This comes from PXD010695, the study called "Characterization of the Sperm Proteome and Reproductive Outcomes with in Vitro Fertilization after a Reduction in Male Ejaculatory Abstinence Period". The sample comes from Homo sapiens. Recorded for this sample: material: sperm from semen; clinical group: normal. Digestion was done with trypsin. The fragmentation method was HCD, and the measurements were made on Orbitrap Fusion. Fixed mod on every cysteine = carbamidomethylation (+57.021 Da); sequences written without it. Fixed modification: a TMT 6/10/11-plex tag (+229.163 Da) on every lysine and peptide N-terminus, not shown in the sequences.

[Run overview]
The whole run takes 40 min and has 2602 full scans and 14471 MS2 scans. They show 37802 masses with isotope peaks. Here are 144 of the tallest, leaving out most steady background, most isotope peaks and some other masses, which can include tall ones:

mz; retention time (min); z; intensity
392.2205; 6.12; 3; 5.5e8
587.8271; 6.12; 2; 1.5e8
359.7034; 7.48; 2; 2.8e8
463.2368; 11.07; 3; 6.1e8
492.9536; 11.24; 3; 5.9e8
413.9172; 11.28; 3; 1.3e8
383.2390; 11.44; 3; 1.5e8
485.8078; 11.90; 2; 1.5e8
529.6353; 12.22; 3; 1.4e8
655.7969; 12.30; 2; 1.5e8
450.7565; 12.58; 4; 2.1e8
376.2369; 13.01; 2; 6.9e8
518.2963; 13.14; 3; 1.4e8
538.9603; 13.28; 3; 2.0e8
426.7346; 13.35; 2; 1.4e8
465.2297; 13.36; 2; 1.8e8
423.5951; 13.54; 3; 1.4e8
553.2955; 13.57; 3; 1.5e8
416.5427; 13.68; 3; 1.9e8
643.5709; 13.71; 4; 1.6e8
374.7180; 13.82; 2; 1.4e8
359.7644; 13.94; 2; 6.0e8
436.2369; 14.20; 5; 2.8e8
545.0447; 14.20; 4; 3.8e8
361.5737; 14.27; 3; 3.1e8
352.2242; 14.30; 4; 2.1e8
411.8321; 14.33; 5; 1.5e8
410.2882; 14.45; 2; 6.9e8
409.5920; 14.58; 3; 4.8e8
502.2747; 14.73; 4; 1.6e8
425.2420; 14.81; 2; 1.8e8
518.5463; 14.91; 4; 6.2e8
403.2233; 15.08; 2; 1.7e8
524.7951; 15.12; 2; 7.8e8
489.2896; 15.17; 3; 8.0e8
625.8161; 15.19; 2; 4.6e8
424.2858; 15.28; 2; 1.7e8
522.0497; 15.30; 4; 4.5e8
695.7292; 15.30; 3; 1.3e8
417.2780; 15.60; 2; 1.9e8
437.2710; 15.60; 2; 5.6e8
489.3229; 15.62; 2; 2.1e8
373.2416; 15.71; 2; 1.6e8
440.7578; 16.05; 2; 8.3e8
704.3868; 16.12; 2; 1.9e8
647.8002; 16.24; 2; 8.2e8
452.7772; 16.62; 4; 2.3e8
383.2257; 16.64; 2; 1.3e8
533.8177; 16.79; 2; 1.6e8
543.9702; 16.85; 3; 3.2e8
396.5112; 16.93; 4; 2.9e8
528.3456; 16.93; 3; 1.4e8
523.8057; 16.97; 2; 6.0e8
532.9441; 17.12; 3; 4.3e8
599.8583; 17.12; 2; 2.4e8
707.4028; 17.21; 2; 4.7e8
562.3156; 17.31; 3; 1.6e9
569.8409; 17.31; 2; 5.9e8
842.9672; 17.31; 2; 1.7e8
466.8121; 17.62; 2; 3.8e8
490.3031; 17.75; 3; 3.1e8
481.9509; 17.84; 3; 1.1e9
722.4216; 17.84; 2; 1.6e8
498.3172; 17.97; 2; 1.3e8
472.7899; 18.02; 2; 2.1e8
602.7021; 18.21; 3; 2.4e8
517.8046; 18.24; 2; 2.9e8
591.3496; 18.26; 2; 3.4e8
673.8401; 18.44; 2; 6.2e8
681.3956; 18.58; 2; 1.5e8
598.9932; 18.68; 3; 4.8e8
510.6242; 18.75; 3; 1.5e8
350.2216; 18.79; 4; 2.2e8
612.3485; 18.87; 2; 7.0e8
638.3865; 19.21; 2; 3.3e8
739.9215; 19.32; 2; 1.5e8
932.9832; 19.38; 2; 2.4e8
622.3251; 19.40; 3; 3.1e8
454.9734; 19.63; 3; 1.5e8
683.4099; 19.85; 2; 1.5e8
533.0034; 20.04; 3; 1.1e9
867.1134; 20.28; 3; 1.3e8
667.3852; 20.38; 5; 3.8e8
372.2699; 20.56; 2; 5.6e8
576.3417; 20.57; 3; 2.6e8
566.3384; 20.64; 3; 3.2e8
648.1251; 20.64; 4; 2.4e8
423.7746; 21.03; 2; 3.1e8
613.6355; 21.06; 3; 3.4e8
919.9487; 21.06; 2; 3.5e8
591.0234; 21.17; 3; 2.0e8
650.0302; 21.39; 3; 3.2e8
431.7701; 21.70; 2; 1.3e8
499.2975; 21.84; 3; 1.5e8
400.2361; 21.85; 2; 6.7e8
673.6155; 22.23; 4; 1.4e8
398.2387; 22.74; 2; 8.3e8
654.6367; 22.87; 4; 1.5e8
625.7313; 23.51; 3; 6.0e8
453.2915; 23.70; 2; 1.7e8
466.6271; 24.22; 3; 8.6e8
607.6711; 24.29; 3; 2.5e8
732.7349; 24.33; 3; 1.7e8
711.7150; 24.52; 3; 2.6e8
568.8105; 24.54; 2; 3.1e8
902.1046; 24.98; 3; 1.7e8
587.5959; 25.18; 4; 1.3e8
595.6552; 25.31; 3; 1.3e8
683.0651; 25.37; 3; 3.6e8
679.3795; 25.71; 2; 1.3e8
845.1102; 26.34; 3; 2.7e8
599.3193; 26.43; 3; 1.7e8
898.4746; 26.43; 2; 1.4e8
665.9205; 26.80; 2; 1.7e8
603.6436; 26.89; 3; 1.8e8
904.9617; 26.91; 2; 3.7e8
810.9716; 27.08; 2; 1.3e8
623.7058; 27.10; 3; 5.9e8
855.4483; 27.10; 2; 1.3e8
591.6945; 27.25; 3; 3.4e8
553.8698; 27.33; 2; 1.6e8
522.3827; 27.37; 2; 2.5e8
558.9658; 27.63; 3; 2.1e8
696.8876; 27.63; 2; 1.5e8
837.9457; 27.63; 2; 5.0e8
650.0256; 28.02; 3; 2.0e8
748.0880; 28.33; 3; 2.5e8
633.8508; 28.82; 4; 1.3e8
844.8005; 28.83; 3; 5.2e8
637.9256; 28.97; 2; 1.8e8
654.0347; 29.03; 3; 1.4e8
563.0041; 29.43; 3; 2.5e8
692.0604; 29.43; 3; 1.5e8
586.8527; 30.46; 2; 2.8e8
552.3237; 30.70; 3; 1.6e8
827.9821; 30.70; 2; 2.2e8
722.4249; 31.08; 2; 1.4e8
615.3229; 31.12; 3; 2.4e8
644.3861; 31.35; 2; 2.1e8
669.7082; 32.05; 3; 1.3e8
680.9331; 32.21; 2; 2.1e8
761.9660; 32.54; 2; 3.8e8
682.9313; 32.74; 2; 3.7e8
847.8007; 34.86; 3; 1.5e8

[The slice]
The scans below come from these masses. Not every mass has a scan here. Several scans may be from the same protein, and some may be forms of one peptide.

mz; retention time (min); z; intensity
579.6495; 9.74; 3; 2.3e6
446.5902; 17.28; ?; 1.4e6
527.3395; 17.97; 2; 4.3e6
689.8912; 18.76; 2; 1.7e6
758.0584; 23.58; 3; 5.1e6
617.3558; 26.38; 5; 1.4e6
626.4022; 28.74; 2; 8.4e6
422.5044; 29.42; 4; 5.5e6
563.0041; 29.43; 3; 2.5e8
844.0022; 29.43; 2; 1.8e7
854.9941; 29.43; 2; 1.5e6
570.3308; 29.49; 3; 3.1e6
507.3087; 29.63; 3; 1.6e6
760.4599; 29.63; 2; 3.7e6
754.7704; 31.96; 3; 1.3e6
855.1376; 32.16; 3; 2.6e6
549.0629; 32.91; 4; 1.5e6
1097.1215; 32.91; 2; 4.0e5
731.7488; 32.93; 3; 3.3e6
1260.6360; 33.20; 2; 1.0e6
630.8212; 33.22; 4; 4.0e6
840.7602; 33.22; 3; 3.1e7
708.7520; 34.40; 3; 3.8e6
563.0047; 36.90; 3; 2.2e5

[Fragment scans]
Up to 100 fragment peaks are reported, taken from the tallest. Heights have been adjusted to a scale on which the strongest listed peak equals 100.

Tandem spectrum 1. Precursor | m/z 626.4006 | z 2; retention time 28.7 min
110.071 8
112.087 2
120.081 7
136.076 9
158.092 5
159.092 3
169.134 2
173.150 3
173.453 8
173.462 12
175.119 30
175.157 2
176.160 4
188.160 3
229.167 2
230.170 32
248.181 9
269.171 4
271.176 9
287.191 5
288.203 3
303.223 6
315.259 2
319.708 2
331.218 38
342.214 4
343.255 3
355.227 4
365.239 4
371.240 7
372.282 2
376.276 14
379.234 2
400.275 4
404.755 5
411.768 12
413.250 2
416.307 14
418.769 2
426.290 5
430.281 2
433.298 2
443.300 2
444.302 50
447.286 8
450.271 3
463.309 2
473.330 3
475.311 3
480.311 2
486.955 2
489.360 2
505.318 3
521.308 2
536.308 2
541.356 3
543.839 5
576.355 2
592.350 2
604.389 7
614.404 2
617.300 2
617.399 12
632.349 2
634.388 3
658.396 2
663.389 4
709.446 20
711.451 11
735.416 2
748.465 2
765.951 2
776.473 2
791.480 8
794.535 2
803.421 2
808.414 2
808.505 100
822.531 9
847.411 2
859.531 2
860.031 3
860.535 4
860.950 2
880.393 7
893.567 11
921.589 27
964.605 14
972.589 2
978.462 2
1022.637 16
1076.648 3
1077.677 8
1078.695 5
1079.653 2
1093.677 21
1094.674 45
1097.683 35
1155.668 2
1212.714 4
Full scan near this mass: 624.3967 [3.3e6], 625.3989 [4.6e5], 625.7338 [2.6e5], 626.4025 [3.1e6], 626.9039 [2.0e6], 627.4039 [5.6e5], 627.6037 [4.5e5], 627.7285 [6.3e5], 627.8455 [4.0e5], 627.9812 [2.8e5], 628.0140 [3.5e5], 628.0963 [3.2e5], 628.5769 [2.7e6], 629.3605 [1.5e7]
Matched peaks: y8 (808.505), b2 (444.302), b1 (331.218), whole tag (230.170), y1 (175.119), y9 (921.589), b5 (709.446), b8 (964.605), a2 (416.307), prec-H2O++ (617.399), y7 (711.451), b7 (893.567), b6 (822.531), y2-NH3 (271.176), y8-NH3 (791.480), a1 (303.223), y8++ (404.755), b2-H2O (426.290), y1-NH3 (158.092), y3-NH3 (342.214), y2 (288.203), internal PPALA (450.271), b3 (541.356), a6 (794.535), y4 (430.281), internal PPALAA (521.308), internal LPPA (379.234), R-NH3 immonium (112.087), y4-NH3 (413.250), y6 (614.404)
Putative IDs:
- TLPPALAALR: very strong
Protein: Geranylgeranyl transferase type-2 subunit alpha (RABGGTA, Q92696)

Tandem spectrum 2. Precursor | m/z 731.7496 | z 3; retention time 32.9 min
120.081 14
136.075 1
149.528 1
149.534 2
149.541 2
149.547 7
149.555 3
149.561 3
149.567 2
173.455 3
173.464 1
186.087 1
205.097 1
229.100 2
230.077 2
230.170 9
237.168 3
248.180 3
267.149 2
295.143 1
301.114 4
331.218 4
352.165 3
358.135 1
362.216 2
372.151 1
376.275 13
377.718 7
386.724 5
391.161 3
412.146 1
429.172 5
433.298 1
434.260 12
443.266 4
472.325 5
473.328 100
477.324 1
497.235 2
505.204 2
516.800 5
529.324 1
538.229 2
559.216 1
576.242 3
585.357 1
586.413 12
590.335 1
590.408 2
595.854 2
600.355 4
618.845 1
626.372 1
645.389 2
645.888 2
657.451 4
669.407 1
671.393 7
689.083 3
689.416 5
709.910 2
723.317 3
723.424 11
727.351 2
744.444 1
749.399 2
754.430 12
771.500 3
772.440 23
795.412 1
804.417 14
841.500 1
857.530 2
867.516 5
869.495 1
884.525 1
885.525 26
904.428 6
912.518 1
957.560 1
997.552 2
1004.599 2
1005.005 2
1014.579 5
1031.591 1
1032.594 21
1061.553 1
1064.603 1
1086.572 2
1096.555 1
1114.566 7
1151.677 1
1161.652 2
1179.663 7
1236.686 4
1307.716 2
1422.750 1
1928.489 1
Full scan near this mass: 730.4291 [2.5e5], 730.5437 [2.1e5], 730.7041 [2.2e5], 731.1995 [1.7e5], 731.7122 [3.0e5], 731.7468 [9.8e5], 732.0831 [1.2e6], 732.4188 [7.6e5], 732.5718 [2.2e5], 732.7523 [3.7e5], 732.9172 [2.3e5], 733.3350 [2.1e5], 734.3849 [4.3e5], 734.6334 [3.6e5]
Matched peaks: y2 (473.328), b7 (885.525), b6 (772.440), b8 (1032.594), F immonium (120.081), y1 (376.275), y3 (586.413), b6-H2O (754.430), whole tag (230.170), b5 (671.393), b9 (1179.663), y8 (1014.579), b7-H2O (867.516), internal ADN (301.114), b4 (600.355), y4 (657.451), b10 (1236.686), b1 (331.218), y5 (771.500), internal FGAD (391.161), internal FFG (352.165), y2++ (237.168), internal DN (230.077), a7 (857.530), y8-NH3 (997.552), y9 (1161.652), internal FF-CO (267.149), b11 (1307.716), a8 (1004.599), internal FF (295.143), internal ADNA (372.151), y6-NH3 (869.495), b12 (1422.750), b3 (529.324), internal FG (205.097), internal GADN (358.135), a6 (744.444), y7 (957.560), internal NA (186.087)
Putative IDs:
- TPTAATIFFGADNAIPK: very strong
Protein: Calcium-binding and spermatid-specific protein 1 (CABS1, Q96KC9)

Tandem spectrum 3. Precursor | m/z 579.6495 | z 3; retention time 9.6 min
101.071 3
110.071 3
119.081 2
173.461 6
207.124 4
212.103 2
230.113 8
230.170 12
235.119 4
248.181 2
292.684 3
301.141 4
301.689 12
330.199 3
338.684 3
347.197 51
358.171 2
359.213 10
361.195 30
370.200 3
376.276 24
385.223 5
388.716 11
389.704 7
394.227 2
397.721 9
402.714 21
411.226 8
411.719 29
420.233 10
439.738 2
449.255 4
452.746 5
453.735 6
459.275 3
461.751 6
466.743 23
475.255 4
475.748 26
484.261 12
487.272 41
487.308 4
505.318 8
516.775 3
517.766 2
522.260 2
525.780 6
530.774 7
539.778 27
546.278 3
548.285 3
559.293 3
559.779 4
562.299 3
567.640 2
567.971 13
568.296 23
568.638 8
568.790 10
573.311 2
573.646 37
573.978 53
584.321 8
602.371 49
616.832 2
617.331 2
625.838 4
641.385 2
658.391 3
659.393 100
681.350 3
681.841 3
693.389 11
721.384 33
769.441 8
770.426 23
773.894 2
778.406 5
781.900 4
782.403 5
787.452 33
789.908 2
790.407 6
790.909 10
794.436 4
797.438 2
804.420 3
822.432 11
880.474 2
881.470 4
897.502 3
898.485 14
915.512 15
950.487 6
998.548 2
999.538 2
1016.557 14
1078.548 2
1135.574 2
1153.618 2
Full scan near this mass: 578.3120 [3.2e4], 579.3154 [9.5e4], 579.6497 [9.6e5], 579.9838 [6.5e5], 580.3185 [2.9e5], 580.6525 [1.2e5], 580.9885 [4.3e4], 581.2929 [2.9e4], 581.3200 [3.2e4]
Matched peaks: y4 (659.393), prec-NH3+++ (573.978), y3 (602.371), b2 (487.272), prec-H2O+++ (573.646), y5 (787.452), b4 (721.384), b4++ (361.195), b5++ (411.719), b7++ (539.778), b6++ (475.748), y1 (376.276), y5-NH3 (770.426), b6-H2O++ (466.743), b5-H2O++ (402.714), y6 (915.512), y6-NH3 (898.485), y7 (1016.557), whole tag (230.170), y3++ (301.689), b5 (822.432), a4 (693.389), b1 (359.213), y5-H2O (769.441), y2 (505.318), internal TQ (230.113), b3 (584.321), b7-H2O++ (530.774), b6 (950.487), y5-H2O++ (385.223), y9++ (625.838), b8-NH3++ (559.779), a5 (794.436), y6-H2O++ (449.255), internal PH (235.119), internal PH-CO (207.124), y2-H2O (487.308), b5-H2O (804.420), H immonium (110.071), y10-NH3++ (681.350), y3-H2O++ (292.684), y6-H2O (897.502), y4++ (330.199), a2 (459.275), Q immonium (101.071), b8 (1135.574), y7-H2O (998.548), y5++ (394.227), b7 (1078.548), y7-NH3 (999.538), internal TQQ (358.171), y9-NH3++ (617.331), y8 (1153.618), y4-H2O (641.385), y9-H2O++ (616.832), internal TQ-H2O (212.103)
Putative IDs:
- EQPHTQQGPEK: very strong
Protein: Leucine-rich repeat-containing protein 37A2 (LRRC37A2, A6NM11) (or a close relative)

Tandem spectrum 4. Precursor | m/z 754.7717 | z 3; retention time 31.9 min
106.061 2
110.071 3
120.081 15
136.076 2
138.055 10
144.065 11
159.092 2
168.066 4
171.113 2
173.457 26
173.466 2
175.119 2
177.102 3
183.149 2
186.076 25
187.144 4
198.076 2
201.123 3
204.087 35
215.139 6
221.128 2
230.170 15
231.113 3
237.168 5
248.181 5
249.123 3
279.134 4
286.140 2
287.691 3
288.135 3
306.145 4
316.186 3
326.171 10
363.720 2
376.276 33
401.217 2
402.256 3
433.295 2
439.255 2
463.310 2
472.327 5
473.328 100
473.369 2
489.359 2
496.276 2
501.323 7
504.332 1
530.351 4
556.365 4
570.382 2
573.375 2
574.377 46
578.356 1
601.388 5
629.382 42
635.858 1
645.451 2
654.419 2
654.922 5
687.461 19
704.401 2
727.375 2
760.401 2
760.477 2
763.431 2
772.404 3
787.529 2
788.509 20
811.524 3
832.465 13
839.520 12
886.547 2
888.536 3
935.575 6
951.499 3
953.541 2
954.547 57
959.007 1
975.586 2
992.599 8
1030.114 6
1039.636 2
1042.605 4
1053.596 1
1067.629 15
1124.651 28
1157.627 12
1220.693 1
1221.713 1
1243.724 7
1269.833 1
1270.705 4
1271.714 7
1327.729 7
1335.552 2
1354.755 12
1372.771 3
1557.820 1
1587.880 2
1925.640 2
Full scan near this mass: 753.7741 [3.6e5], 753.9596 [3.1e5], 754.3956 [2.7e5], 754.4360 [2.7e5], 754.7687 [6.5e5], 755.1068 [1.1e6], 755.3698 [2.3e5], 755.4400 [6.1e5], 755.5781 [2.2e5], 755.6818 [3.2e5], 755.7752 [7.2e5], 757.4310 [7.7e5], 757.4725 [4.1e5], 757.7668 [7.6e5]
Matched peaks: y2 (473.328), b7 (954.547), y3 (574.377), b4 (629.382), oxonium HexNAc (204.087), y1 (376.276), b9 (1124.651), oxonium HexNAc-H2O (186.076), y5 (788.509), y4 (687.461), F immonium (120.081), b8 (1067.629), whole tag (230.170), b6 (839.520), b11-H2O (1354.755), oxonium HexNAc fragment (144.065), internal PLD (326.171), oxonium HexNAc fragment (138.055), y7 (992.599), b3 (501.323), b10 (1271.714), a10 (1243.724), Y0++ (1030.114), y6 (935.575), internal TI (215.139), a4 (601.388), y2++ (237.168), y3-H2O (556.365), oxonium HexNAc-2H2O (168.066), internal TI-CO (187.144), internal GFT (306.145), a6 (811.524), internal TIT (316.186), internal GFT-H2O (288.135), internal FT (249.123), b11 (1372.771), b2 (402.256), internal FT-H2O (231.113), internal TV (201.123), y3++ (287.691), internal PLDL (439.255), internal PLDLG (496.276), a8 (1039.636), internal DLG (286.140), internal FT-CO (221.128), internal LG (171.113)
Putative IDs:
- ATVQPLDLGFTITPK, carrying O-linked sugar of composition HexNAc1 (+203.079 Da) at an undetermined site: strong
Protein: Leucine-rich repeat-containing protein 37A2 (LRRC37A2, A6NM11) (or a close relative)

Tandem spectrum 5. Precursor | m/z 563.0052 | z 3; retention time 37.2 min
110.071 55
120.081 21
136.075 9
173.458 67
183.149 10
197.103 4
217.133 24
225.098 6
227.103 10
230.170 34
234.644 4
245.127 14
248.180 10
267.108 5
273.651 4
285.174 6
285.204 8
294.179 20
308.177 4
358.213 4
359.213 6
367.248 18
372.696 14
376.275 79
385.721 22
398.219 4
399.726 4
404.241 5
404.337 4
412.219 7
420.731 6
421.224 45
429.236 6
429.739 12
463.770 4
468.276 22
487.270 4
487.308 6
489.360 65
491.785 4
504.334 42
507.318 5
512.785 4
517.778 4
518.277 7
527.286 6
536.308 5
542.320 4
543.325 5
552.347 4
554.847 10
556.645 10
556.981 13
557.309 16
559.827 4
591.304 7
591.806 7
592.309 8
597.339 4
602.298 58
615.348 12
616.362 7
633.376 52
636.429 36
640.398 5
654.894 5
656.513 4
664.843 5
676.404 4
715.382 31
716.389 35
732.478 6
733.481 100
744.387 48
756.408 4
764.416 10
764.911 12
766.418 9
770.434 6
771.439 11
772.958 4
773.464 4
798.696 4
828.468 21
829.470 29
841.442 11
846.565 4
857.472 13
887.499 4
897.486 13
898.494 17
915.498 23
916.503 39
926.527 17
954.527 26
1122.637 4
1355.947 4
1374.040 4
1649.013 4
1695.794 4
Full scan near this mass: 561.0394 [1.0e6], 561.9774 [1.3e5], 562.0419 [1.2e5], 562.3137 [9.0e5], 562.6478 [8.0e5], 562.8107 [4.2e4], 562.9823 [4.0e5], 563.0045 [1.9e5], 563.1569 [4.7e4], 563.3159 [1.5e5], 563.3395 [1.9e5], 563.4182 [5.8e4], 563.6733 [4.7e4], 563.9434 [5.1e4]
Matched peaks: y4 (733.481), y1 (376.275), y2 (489.360), H immonium (110.071), b4 (744.387), b5++ (421.224), y3 (636.429), a4 (716.389), whole tag (230.170), b6 (954.527), b2 (468.276), F immonium (120.081), y4++ (367.248), a6 (926.527), b4++ (372.696), b3 (615.348), b5 (841.442), b5-H2O++ (412.219), b2++ (234.644), b3++ (308.177), b3-H2O (597.339), y5 (846.565), internal LPF (358.213)
Putative IDs:
- HTFEPLPFLK: very strong
Protein: Leucine-rich repeat-containing protein 37A2 (LRRC37A2, A6NM11) (or a close relative)
Apparently also in the isolation window: EQDLLSHEQK, charge 3, m/z 562.31; its peaks: b2 (487.270), y2 (504.334), b3 (602.298), y3 (633.376), b4 (715.382), y4 (770.434), b5 (828.468), y5 (857.472), b6 (915.498)

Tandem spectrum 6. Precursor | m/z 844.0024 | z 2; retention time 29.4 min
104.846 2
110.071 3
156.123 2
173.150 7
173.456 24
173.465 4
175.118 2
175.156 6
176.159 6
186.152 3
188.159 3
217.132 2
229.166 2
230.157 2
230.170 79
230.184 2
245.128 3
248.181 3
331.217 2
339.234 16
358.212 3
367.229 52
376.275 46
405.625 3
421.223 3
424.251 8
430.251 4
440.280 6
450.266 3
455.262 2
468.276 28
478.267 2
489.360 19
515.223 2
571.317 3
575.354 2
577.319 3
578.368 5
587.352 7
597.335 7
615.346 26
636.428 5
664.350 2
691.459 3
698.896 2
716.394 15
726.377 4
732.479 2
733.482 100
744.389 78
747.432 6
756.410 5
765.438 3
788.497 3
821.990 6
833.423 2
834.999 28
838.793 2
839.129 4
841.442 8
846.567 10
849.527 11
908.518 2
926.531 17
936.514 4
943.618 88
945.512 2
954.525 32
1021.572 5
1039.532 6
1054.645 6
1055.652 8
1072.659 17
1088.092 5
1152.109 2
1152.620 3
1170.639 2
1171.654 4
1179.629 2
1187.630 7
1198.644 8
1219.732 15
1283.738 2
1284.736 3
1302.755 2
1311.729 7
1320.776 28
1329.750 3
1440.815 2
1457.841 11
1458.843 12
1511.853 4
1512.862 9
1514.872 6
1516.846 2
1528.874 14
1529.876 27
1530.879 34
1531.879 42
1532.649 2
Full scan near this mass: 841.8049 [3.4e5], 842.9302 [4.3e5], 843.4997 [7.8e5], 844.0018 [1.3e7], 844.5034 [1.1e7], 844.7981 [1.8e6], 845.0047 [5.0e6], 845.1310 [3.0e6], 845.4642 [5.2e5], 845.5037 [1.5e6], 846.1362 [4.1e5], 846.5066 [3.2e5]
Same neutral mass as scan 5, in a different charge state, but 8 min earlier. The peaks in common include that scan's b5, b5++, b6, y1, y2, y3, y4 and y5.
Matched peaks: y4 (733.482), y6 (943.618), whole tag (230.170), b4 (744.389), b1 (367.229), y1 (376.275), b6 (954.525), y9 (1320.776), prec-H2O++ (834.999), b2 (468.276), b3 (615.346), y2 (489.360), a6 (926.531), y7 (1072.659), a1 (339.234), a4 (716.394), y8 (1219.732), y5 (846.567), b5 (841.442), y7-H2O 13C (1055.652), b8 (1198.644), a3 (587.352), b3-H2O (597.335), b9 (1311.729), y7-H2O (1054.645), a2 (440.280), y3 (636.428), b4-H2O (726.377), b6-H2O (936.514), internal LPF (358.212), internal PF (245.128), b5++ (421.223), a9 13C (1284.736), H immonium (110.071), b2-H2O (450.266), internal PF-CO (217.132), internal PLPF (455.262), y9-H2O (1302.755), a9 (1283.738)
Putative IDs:
- HTFEPLPFLK: very strong
Protein: Leucine-rich repeat-containing protein 37A2 (LRRC37A2, A6NM11) (or a close relative)
Apparently also in the isolation window: EAFSLFDKDGDGTITTK, charge 3, m/z 844.80; its peaks: b2 (430.251), b3 (577.319), y3 (578.368), b4 (664.350), y4 (691.459), y6 (849.527), y8 (1021.572), b7 (1039.532)

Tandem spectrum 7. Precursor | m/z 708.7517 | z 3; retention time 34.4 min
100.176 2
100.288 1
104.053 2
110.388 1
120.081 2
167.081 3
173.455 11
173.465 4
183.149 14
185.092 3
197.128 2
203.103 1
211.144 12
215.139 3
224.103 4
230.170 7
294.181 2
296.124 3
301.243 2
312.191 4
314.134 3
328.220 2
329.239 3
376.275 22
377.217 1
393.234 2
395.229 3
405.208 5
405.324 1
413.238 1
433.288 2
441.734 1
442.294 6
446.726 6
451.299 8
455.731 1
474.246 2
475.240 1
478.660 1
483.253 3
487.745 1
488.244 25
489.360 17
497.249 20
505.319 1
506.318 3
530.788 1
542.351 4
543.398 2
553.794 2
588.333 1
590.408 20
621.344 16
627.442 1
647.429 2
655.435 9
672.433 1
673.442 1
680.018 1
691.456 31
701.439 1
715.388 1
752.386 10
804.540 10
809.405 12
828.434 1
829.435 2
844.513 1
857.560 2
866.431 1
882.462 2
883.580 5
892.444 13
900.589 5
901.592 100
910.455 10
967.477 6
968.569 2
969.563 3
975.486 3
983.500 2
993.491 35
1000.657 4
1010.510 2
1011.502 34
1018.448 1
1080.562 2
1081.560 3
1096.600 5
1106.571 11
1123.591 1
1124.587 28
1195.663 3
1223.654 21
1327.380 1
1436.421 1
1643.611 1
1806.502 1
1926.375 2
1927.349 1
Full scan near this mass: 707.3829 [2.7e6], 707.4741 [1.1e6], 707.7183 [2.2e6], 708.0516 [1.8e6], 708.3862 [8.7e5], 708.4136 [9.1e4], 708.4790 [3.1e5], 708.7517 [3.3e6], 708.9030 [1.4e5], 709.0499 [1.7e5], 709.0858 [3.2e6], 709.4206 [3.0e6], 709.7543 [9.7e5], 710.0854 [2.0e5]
Matched peaks: y6 (901.592), b7-H2O (993.491), b7 (1011.502), y4 (691.456), b8 (1124.587), y1 (376.275), b9 (1223.654), y3 (590.408), y2 (489.360), b3 (621.344), internal PL-CO (183.149), b6-H2O (892.444), internal PL (211.144), b5 (809.405), b8-H2O (1106.571), b6 (910.455), y5 (804.540), b4 (752.386), y6++ (451.299), whole tag (230.170), y6-H2O++ (442.294), y6-H2O (883.580), y7 (1000.657), internal PLT (312.191), internal TT-H2O (185.092), b2 (506.318), a9 (1195.663), internal TL (215.139), internal PLT-H2O (294.181), b1 (393.234), M immonium (104.053), a6 (882.462), internal VP (197.128), internal PLTT (413.238), y4-H2O (673.442), internal TT (203.103)
Putative IDs:
- YLDMGTTLVPLTTLK: very strong
Protein: Leucine-rich repeat-containing protein 37A2 (LRRC37A2, A6NM11) (or a close relative)

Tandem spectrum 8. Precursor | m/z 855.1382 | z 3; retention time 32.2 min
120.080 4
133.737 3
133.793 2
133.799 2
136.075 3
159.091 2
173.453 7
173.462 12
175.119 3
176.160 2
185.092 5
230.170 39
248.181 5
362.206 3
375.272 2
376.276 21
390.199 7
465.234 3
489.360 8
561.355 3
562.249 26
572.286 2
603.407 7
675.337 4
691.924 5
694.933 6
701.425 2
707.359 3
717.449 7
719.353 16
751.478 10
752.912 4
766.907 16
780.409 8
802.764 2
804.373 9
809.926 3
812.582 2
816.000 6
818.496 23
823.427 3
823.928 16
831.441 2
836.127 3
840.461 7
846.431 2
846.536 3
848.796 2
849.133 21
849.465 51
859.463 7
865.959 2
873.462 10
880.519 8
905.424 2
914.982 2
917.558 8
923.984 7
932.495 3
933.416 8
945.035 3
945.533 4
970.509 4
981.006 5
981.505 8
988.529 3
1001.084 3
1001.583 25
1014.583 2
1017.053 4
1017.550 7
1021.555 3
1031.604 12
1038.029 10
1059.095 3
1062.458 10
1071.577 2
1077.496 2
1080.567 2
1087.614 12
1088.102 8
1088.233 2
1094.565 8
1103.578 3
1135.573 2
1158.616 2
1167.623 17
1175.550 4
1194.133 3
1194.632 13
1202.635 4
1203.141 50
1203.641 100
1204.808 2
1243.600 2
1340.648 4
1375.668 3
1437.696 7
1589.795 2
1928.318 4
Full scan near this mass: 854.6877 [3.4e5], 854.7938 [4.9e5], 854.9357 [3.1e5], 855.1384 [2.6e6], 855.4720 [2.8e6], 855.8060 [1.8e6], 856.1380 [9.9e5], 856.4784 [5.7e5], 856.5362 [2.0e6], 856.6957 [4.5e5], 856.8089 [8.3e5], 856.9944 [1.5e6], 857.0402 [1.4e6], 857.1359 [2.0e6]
Matched peaks: prec-NH3+++ (849.465), whole tag (230.170), b3 (562.249), y13++ (1001.583), y5 (818.496), y1 (376.276), prec-H2O+++ (849.133), b9++ (766.907), b10++ (823.928), y15++ (1087.614), y7 (1031.604), b11++ (873.462), b7 (1062.458), b14++ (1038.029), y9++ (751.478), b5 (804.373), b6 (933.416), b13++ 13C (981.505), y6 (917.558), b15++ (1094.565), y2 (489.360), y11++ (880.519), y4 (717.449), b12++ (923.984), b1 (390.199), y3 (603.407), y10++ (816.000), y8++ (694.933), b13++ (981.006), y12++ 13C (945.533), b8 (1175.550), b4 (675.337), a1 (362.206), y12++ (945.035), y14++ (1059.095), y7-NH3 (1014.583), b12-H2O++ (914.982), a6 (905.424)
Putative IDs:
- CGDLEEELKNVTNNLK: very strong
Protein: Tropomyosin alpha-4 chain (TPM4, P67936)

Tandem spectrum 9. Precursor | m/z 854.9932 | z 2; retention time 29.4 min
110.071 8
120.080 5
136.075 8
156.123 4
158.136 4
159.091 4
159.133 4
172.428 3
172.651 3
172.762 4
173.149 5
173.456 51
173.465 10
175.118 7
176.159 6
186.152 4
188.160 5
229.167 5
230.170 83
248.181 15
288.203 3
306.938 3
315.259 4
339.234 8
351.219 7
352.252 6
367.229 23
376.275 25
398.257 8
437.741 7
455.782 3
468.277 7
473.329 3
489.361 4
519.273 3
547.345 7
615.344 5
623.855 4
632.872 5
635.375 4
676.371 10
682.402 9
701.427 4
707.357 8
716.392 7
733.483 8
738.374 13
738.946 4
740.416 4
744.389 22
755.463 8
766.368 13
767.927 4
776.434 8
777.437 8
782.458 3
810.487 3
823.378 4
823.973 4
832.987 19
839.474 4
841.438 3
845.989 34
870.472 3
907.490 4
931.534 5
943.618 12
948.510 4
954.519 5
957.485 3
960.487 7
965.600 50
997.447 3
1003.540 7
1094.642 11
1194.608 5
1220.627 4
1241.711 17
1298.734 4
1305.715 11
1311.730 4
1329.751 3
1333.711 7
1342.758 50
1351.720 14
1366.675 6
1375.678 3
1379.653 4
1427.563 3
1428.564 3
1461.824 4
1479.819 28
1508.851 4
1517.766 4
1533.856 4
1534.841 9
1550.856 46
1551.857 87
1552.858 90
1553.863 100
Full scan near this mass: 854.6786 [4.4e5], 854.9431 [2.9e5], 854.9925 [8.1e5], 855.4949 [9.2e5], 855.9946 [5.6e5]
Matched peaks: none made
Putative IDs: no reliable match

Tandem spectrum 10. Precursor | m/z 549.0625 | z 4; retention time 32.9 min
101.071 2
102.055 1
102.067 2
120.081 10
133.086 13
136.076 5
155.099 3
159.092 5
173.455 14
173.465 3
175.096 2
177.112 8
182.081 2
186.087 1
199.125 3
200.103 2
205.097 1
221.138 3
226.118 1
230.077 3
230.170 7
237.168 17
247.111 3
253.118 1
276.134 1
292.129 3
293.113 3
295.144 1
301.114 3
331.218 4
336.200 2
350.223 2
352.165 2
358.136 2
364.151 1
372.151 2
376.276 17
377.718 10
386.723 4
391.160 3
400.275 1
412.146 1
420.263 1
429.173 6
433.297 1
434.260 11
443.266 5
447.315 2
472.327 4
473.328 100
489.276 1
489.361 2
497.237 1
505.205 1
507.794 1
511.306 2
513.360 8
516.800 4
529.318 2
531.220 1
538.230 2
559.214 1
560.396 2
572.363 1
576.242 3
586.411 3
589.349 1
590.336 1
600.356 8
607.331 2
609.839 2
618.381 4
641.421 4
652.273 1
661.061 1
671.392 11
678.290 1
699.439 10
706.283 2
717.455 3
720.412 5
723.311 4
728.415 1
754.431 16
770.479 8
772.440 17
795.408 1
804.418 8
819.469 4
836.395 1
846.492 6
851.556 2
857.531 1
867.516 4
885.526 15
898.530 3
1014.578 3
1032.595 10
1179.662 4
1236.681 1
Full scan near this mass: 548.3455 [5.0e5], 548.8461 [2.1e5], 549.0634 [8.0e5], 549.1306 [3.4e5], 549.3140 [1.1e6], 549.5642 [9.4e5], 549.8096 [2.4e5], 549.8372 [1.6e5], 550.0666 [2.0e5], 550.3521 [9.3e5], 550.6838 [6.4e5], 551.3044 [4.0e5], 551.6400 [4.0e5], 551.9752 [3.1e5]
Same neutral mass as scan 2, at another charge and at about the same time. Shared peaks include scan 2's b8, b9, b10, y1, y2, y2++, y3 and y8.
Matched peaks: y2 (473.328), y2++ (237.168), b6 (772.440), y1 (376.276), b6-H2O (754.431), b7 (885.526), b5 (671.392), F immonium (120.081), b8 (1032.595), b4 (600.356), whole tag (230.170), b1 (331.218), b7-H2O (867.516), b9 (1179.662), internal ADN (301.114), y3 (586.411), internal FGAD (391.160), y8 (1014.578), internal DN (230.077), internal FFG (352.165), b3 (529.318), b3-H2O (511.306), internal GADN (358.136), internal ADNA (372.151), a4 (572.363), a2 (400.275), internal FG (205.097), y8++ (507.794), b10 (1236.681), internal NA (186.087), internal FGA (276.134), a7 (857.531), internal FF (295.144)
Putative IDs:
- TPTAATIFFGADNAIPK: very strong
Protein: Calcium-binding and spermatid-specific protein 1 (CABS1, Q96KC9)

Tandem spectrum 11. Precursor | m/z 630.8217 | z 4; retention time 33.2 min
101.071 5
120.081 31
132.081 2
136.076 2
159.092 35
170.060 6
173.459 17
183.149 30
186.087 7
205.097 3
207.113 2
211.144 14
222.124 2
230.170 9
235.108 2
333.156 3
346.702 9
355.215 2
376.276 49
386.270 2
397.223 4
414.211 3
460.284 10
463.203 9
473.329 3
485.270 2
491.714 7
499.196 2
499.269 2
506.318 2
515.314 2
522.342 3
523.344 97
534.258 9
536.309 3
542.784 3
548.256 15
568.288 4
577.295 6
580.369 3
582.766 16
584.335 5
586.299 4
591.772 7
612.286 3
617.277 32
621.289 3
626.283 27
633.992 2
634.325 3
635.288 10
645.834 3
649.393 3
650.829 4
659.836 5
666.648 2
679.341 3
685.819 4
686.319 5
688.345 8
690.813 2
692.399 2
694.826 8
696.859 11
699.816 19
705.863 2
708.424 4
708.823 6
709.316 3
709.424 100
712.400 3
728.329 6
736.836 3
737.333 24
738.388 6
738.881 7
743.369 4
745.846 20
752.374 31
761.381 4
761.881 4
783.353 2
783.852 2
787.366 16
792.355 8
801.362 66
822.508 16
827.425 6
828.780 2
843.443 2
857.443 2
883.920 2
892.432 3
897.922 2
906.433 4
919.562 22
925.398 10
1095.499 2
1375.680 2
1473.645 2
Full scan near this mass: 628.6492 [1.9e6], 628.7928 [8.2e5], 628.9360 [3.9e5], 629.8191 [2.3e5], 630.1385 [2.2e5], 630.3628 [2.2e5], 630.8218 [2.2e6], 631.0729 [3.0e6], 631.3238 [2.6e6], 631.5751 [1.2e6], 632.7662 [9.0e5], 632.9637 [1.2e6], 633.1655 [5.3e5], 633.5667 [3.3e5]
Matched peaks: y3 (709.424), y2 (523.344), b12++ (801.362), y1 (376.276), W immonium (159.092), F immonium (120.081), b12-H3PO4++ (752.374), internal PL-CO (183.149), b9-H2O++ (626.283), b11++ (737.333), y5 (919.562), b10-H2O++ (699.816), y4 (822.508), b8-H2O++ (582.766), b7++ (548.256), internal PL (211.144), b9++ (635.288), y5++ (460.284), b5 (925.398), b5++ (463.203), y3-NH3++ (346.702), whole tag (230.170), b11-H3PO4++ (688.345), b4-H2O (792.355), b6++ (491.714), internal GQ (186.087), b8++ (591.772), b5-H3PO4 (827.425), b10++ (708.823), b11-H2O++ (728.329), Q immonium (101.071), b3-H3PO4 (584.335), b10-H3PO4++ (659.836), b14++ (906.433), internal PLW (397.223), b9-H3PO4++ (586.299), b5-H3PO4++ (414.211), internal FGQ (333.156), b8-H3PO4++ (542.784), internal FG (205.097), b4-H3PO4 (712.400), y3++ (355.215), y3-NH3 (692.399), b14-NH3++ (897.922), b7 (1095.499), internal SF (235.108), b14-H3PO4++ (857.443), b7-H3PO4++ (499.269), b11-H3PO4 (1375.680), internal SF-CO (207.113), b1 (386.270), b2 (515.314), y2-NH3 (506.318)
Putative IDs:
- RES[Phospho]QDGLSSFGQPLWFK: very strong
Protein: Leucine-rich repeat-containing protein 37A2 (LRRC37A2, A6NM11) (or a close relative)

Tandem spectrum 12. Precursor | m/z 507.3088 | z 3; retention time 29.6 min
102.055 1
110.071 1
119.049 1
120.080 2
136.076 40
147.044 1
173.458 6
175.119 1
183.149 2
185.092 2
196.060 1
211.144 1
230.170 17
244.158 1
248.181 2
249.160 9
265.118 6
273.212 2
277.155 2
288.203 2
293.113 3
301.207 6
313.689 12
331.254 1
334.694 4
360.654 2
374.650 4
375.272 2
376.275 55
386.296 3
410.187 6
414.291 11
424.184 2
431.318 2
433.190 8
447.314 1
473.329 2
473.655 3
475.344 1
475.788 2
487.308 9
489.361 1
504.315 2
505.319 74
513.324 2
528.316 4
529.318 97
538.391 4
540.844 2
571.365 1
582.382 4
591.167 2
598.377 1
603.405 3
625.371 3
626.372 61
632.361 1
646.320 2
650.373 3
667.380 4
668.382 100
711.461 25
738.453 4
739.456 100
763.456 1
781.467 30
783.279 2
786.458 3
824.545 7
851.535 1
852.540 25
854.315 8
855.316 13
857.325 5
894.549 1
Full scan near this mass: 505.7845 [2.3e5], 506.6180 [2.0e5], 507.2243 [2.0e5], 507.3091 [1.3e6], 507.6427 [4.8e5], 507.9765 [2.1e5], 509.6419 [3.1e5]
Matched peaks: y3 (668.382), b5 (739.456), b3 (529.318), y2 (505.319), b4 (626.372), y1 (376.275), Y immonium (136.076), y4 (781.467), b6 (852.540), a5 (711.461), whole tag (230.170), b2 (414.291), internal LY-CO (249.160), y2-H2O (487.308), a6 (824.545), internal YE-CO (265.118), b1 (301.207), y3++ (334.694), internal YE (293.113), y3-H2O (650.373), a2 (386.296), a1 (273.212), internal LY (277.155), internal PL-CO (183.149), y2-H2O++ (244.158), internal PL (211.144), a4 (598.377), E immonium (102.055), y5 (894.549), y4-H2O (763.456)
Putative IDs:
- ALDPLLYEK: very strong
Protein: Geranylgeranyl transferase type-2 subunit alpha (RABGGTA, Q92696)

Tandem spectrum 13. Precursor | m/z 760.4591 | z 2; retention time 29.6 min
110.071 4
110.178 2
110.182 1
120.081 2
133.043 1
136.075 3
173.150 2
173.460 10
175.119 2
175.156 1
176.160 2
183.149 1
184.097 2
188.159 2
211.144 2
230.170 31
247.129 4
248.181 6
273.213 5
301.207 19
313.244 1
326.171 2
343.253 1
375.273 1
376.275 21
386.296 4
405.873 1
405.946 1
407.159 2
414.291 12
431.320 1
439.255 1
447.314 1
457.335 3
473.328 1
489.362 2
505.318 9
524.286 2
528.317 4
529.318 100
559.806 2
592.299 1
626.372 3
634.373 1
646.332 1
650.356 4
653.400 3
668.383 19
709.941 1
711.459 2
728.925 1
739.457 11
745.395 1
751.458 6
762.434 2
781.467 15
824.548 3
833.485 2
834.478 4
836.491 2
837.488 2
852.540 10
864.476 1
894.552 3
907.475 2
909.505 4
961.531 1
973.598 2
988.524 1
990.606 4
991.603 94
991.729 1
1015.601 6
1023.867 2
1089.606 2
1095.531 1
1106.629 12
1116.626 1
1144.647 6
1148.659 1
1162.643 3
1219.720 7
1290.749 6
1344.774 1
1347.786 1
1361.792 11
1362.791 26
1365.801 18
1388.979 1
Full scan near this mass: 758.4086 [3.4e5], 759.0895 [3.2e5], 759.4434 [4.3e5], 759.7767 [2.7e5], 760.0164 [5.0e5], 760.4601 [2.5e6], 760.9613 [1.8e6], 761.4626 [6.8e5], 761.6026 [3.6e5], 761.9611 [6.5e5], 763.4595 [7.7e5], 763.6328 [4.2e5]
Same neutral mass as scan 12, at another charge and at about the same time. Recurring here: scan 12's b4, b5, b6, y1, y2, y3, y4 and y5.
Matched peaks: b3 (529.318), y6 (991.603), whole tag (230.170), y1 (376.275), b1 (301.207), y3 (668.383), y4 (781.467), b2 (414.291), y7 (1106.629), b5 (739.457), b6 (852.540), y2 (505.318), y8 (1219.720), b8 (1144.647), prec-H2O++ (751.458), b7 (1015.601), a1 (273.213), a2 (386.296), y5 (894.552), b4 (626.372), Y immonium (136.075), a6 (824.548), a5 (711.459), internal PL (211.144), y7-NH3 (1089.606), internal LDP (326.171), y6-H2O (973.598), internal LDPL (439.255), internal PL-CO (183.149)
Putative IDs:
- ALDPLLYEK: very strong
Protein: Geranylgeranyl transferase type-2 subunit alpha (RABGGTA, Q92696)

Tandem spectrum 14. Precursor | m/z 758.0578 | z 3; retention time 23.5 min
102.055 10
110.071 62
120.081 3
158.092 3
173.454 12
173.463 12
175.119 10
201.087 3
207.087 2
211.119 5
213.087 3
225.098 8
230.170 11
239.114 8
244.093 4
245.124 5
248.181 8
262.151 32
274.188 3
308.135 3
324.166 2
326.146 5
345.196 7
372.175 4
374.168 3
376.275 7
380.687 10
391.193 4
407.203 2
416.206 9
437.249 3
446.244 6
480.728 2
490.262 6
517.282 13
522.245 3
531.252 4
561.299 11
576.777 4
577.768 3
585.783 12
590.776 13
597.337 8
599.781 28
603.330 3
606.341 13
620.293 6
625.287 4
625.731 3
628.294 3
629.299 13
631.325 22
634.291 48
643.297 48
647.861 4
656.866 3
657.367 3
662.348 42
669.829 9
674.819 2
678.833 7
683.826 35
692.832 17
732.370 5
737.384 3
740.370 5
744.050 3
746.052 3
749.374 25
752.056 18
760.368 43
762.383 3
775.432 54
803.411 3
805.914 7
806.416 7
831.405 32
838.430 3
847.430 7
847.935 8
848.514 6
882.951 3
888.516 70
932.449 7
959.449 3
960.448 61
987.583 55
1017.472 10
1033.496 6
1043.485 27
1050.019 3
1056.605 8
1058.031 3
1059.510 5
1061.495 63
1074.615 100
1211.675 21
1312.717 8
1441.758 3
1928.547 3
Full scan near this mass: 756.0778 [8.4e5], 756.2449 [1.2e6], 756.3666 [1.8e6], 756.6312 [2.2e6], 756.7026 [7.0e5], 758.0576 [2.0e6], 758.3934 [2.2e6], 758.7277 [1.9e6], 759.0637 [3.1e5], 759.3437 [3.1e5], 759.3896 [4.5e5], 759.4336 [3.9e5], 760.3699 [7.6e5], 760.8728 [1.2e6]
Matched peaks: y10 (1074.615), y8 (888.516), b8 (1061.495), H immonium (110.071), b7 (960.448), y9 (987.583), y7 (775.432), b10++ (643.297), b10-H2O++ (634.291), b5 (760.368), y6 (662.348), b11-H2O++ (683.826), y2 (262.151), b6 (831.405), b9++ (599.781), b8-H2O (1043.485), b12++ (749.374), b4 (631.325), y11 (1211.675), prec-H2O+++ (752.056), b11++ (692.832), y11++ (606.341), b3 (517.282), b9-H2O++ (590.776), y5 (561.299), whole tag (230.170), y1 (175.119), E immonium (102.055), y12 (1312.717), b14-H2O++ 13C (847.935), internal TH (239.114), y10-H2O (1056.605), internal HS (225.098), y11-H2O++ (597.337), b13++ 13C (806.416), b14-H2O++ (847.430), b1 (345.196), a7 (932.449), b13++ (805.914), b2 (446.244), a8 (1033.496), y4 (490.262), y2-NH3 (245.124), a5 (732.370), internal THS (326.146), b12-H2O++ (740.370), internal TH-CO (211.119), y3 (391.193), y12-H2O++ (647.861), internal NE (244.093), y12++ 13C (657.367), y1-NH3 (158.092), y3-NH3 (374.168), y12++ (656.866), internal EA (201.087), b15-H2O++ (882.951), internal THS-H2O (308.135), y13 (1441.758), internal HSVL (437.249), a6 (803.411), a4 (603.330), internal HS-H2O (207.087), internal HSV (324.166)
Putative IDs:
- DTANEAETHSVLLTAVESR: very strong
Protein: Calcium-binding and spermatid-specific protein 1 (CABS1, Q96KC9)

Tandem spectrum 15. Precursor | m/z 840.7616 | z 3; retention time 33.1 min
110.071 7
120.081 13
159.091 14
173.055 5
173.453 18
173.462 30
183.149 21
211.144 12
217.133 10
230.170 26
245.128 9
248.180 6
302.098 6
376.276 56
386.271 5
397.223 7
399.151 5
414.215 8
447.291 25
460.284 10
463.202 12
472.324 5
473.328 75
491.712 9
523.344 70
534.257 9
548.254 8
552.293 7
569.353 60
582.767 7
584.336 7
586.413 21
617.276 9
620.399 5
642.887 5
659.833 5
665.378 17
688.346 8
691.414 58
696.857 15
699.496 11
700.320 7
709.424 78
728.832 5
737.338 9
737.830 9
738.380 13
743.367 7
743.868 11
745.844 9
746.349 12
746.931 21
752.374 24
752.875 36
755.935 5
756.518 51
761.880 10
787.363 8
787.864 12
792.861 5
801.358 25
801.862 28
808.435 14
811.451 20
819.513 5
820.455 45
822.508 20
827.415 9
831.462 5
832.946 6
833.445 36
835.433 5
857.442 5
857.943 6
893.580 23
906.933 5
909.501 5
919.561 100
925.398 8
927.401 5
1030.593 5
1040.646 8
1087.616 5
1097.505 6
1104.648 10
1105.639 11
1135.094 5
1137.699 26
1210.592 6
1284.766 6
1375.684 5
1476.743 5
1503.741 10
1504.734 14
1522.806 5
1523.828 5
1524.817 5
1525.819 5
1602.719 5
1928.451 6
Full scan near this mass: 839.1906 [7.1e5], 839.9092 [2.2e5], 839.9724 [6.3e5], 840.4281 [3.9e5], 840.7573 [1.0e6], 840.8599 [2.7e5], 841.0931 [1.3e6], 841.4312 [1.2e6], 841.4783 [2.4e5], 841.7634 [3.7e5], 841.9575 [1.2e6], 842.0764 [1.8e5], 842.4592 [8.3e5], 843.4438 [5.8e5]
Same neutral mass as scan 11, in a different charge state and at about the same time. Shared peaks include scan 11's b11++, b12++, y1, y2, y3, y4, y5 and y5++.
Matched peaks: y5 (919.561), y3 (709.424), y2 (523.344), y3-H2O (691.414), y1 (376.276), b12-H3PO4++ 13C (752.875), b12++ 13C (801.862), whole tag (230.170), b12++ (801.358), b12-H3PO4++ (752.374), y4 (822.508), W immonium (159.091), b12-H3PO4 13C (1504.734), F immonium (120.081), b5++ (463.202), b12-H3PO4 (1503.741), y7 (1104.648), y5++ (460.284), b11++ (737.338), b5-H3PO4 (827.415), b6++ (491.712), b5-H3PO4++ (414.215), b7++ (548.254), b11-H3PO4++ (688.346), b5 (925.398), b3-H3PO4 (584.336), b8-H2O++ (582.767), internal PLW (397.223), b14-H3PO4++ 13C (857.943), y7-NH3 (1087.616), b1 (386.271), b10-H3PO4++ (659.833), y6-NH3 (1030.593), b11-H3PO4 (1375.684), b14-H3PO4++ (857.442)
Putative IDs:
- RES[Phospho]QDGLSSFGQPLWFK: strong
Protein: Leucine-rich repeat-containing protein 37A2 (LRRC37A2, A6NM11) (or a close relative)

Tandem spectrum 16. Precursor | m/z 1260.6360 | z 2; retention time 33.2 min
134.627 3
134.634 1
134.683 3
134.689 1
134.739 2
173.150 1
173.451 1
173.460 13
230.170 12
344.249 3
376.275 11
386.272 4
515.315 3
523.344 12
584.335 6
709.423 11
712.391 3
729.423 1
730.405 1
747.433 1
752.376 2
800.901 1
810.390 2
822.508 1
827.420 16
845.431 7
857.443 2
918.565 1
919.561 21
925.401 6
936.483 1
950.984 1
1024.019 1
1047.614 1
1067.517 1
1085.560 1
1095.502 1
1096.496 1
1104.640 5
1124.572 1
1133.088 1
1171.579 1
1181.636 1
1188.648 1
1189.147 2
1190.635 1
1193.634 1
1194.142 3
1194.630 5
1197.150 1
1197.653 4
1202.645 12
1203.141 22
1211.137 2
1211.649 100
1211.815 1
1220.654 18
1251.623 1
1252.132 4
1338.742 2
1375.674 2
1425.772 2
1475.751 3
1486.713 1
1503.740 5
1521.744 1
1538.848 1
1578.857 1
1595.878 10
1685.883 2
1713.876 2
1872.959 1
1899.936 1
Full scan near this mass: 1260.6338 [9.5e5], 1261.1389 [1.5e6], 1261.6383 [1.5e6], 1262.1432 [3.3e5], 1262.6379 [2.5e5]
Same neutral mass as scan 11, in a different charge state and at about the same time. Recurring here: scan 11's b2, b5, b7, y1, y2, y3, y4 and y5.
Matched peaks: prec-H3PO4++ (1211.649), y5 (919.561), b5-H3PO4 (827.420), y2 (523.344), whole tag (230.170), y1 (376.275), y3 (709.423), y12 (1595.878), b3-H3PO4 (584.335), b5 (925.401), b12-H3PO4 (1503.740), y7 (1104.640), b1 (386.272), prec-NH3++ (1252.132), b2 (515.315), b4-H3PO4 (712.391), b12-H3PO4++ (752.376), y10 (1425.772), b14-H3PO4 (1713.876), b14-H3PO4++ (857.443), y9 (1338.742), b11-H3PO4 (1375.674), y4 (822.508), b16-H3PO4++ (1024.019), prec-H2O++ (1251.623), b7 13C (1096.496), b7 (1095.502), b13-H3PO4++ (800.901), y6 (1047.614), y11 (1538.848), y12-NH3 (1578.857)
Putative IDs:
- RES[Phospho]QDGLSSFGQPLWFK: very strong
Protein: Leucine-rich repeat-containing protein 37A2 (LRRC37A2, A6NM11) (or a close relative)

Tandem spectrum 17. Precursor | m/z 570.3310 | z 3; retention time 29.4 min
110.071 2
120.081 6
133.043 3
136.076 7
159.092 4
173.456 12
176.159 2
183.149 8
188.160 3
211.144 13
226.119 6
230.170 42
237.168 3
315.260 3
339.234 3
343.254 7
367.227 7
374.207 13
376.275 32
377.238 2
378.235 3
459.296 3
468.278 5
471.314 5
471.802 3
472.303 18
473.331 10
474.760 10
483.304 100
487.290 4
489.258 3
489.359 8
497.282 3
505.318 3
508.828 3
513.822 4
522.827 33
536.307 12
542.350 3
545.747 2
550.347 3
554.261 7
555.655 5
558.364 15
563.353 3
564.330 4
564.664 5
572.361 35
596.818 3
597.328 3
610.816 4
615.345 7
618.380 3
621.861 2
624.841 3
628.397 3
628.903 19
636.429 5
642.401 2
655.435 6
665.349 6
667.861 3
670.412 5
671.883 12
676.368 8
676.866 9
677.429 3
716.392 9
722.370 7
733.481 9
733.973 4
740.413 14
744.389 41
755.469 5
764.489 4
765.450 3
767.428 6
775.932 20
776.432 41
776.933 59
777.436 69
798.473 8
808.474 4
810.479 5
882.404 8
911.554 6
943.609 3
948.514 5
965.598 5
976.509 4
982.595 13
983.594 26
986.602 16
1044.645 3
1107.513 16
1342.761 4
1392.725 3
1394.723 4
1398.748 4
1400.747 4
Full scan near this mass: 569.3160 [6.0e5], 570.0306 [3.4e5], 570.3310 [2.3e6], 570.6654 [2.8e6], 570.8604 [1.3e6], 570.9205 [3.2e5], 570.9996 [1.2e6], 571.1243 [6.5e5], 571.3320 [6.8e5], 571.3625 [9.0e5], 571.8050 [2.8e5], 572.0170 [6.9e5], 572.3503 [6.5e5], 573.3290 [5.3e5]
Matched peaks: none made
Putative IDs: unknown

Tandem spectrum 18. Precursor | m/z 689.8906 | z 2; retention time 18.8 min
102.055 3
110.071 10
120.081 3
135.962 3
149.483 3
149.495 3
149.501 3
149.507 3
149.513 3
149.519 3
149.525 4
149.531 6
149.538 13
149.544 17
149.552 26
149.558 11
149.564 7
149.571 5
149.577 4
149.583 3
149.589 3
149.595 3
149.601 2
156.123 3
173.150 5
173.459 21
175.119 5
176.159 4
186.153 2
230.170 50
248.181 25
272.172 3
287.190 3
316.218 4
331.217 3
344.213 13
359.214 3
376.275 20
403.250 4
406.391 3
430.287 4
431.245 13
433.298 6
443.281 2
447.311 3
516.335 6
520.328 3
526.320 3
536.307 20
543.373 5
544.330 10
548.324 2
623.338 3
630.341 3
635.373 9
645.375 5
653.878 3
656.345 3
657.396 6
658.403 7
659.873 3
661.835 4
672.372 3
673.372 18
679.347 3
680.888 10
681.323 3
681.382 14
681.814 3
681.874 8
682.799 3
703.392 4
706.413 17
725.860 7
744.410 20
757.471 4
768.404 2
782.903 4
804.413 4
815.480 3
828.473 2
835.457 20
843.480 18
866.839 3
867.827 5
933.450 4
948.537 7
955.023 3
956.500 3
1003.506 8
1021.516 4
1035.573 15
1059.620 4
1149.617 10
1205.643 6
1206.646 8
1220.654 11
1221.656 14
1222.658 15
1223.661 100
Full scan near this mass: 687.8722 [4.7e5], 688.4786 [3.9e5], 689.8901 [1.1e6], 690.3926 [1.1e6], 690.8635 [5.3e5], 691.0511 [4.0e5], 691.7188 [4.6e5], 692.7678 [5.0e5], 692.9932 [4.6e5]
Matched peaks: whole tag (230.170), y1 (376.275), y5 (835.457), b5 (744.410), y2 (536.307), b4 (673.372), b6 (843.480), y4 (706.413), y7 (1035.573), prec-NH3++ (681.382), b2 (431.245), b1 (344.213), b3 (544.330), prec-H2O++ (680.888), y3 (635.373), b7 (1003.506), y6 (948.537), a3 (516.335), a4 (645.375), a2 (403.250), a1 (316.218), a6 (815.480), E immonium (102.055), b3-H2O (526.320), b4-NH3 (656.345)
Putative IDs:
- NSIEAVCK: very strong
Protein: Leucine-rich repeat-containing protein 37A2 (LRRC37A2, A6NM11) (or a close relative)

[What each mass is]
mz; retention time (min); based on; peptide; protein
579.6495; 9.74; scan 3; EQPHTQQGPEK; LRRC37A2 (or a close relative)
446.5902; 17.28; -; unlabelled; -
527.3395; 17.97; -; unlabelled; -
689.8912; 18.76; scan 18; NSIEAVCK; LRRC37A2 (or a close relative)
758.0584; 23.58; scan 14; DTANEAETHSVLLTAVESR; CABS1
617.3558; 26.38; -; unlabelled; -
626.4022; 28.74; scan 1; TLPPALAALR; RABGGTA
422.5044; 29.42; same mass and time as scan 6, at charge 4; HTFEPLPFLK; LRRC37A2 (or a close relative)
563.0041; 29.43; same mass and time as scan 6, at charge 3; HTFEPLPFLK; LRRC37A2 (or a close relative)
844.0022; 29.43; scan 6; HTFEPLPFLK; LRRC37A2 (or a close relative)
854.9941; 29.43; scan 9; unlabelled; -
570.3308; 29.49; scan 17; unlabelled; -
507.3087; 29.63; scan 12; ALDPLLYEK; RABGGTA
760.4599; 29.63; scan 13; ALDPLLYEK; RABGGTA
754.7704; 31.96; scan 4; ATVQPLDLGFTITPK with O-linked sugar of composition HexNAc1 (+203.079 Da); the site is not settled; LRRC37A2 (or a close relative)
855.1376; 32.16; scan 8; CGDLEEELKNVTNNLK; TPM4
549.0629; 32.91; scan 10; TPTAATIFFGADNAIPK; CABS1
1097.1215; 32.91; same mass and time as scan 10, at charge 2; TPTAATIFFGADNAIPK; CABS1
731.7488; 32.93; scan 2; TPTAATIFFGADNAIPK; CABS1
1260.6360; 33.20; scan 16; RES[Phospho]QDGLSSFGQPLWFK; LRRC37A2 (or a close relative)
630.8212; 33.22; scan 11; RES[Phospho]QDGLSSFGQPLWFK; LRRC37A2 (or a close relative)
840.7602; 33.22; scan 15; RES[Phospho]QDGLSSFGQPLWFK; LRRC37A2 (or a close relative)
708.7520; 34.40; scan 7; YLDMGTTLVPLTTLK; LRRC37A2 (or a close relative)
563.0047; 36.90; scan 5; HTFEPLPFLK; LRRC37A2 (or a close relative)

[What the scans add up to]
- Scans 1, 12 and 13: 2 peptides of Geranylgeranyl transferase type-2 subunit alpha (RABGGTA, Q92696). These scans cover residues 394-402 and 477-486 of its 567 residues.
- Scans 2, 10 and 14: 2 peptides of Calcium-binding and spermatid-specific protein 1 (CABS1, Q96KC9). These scans cover residues 20-36 and 302-320 of its 395 residues.
- Scans 3, 4, 5, 6, 7, 11, 15, 16 and 18: 6 peptides of Leucine-rich repeat-containing protein 37A2 (LRRC37A2, A6NM11). These scans cover residues 661-675, 931-940, 992-1006, 1033-1040, 1215-1225 and 1635-1651 of its 1700 residues. Each could also come from a close relative.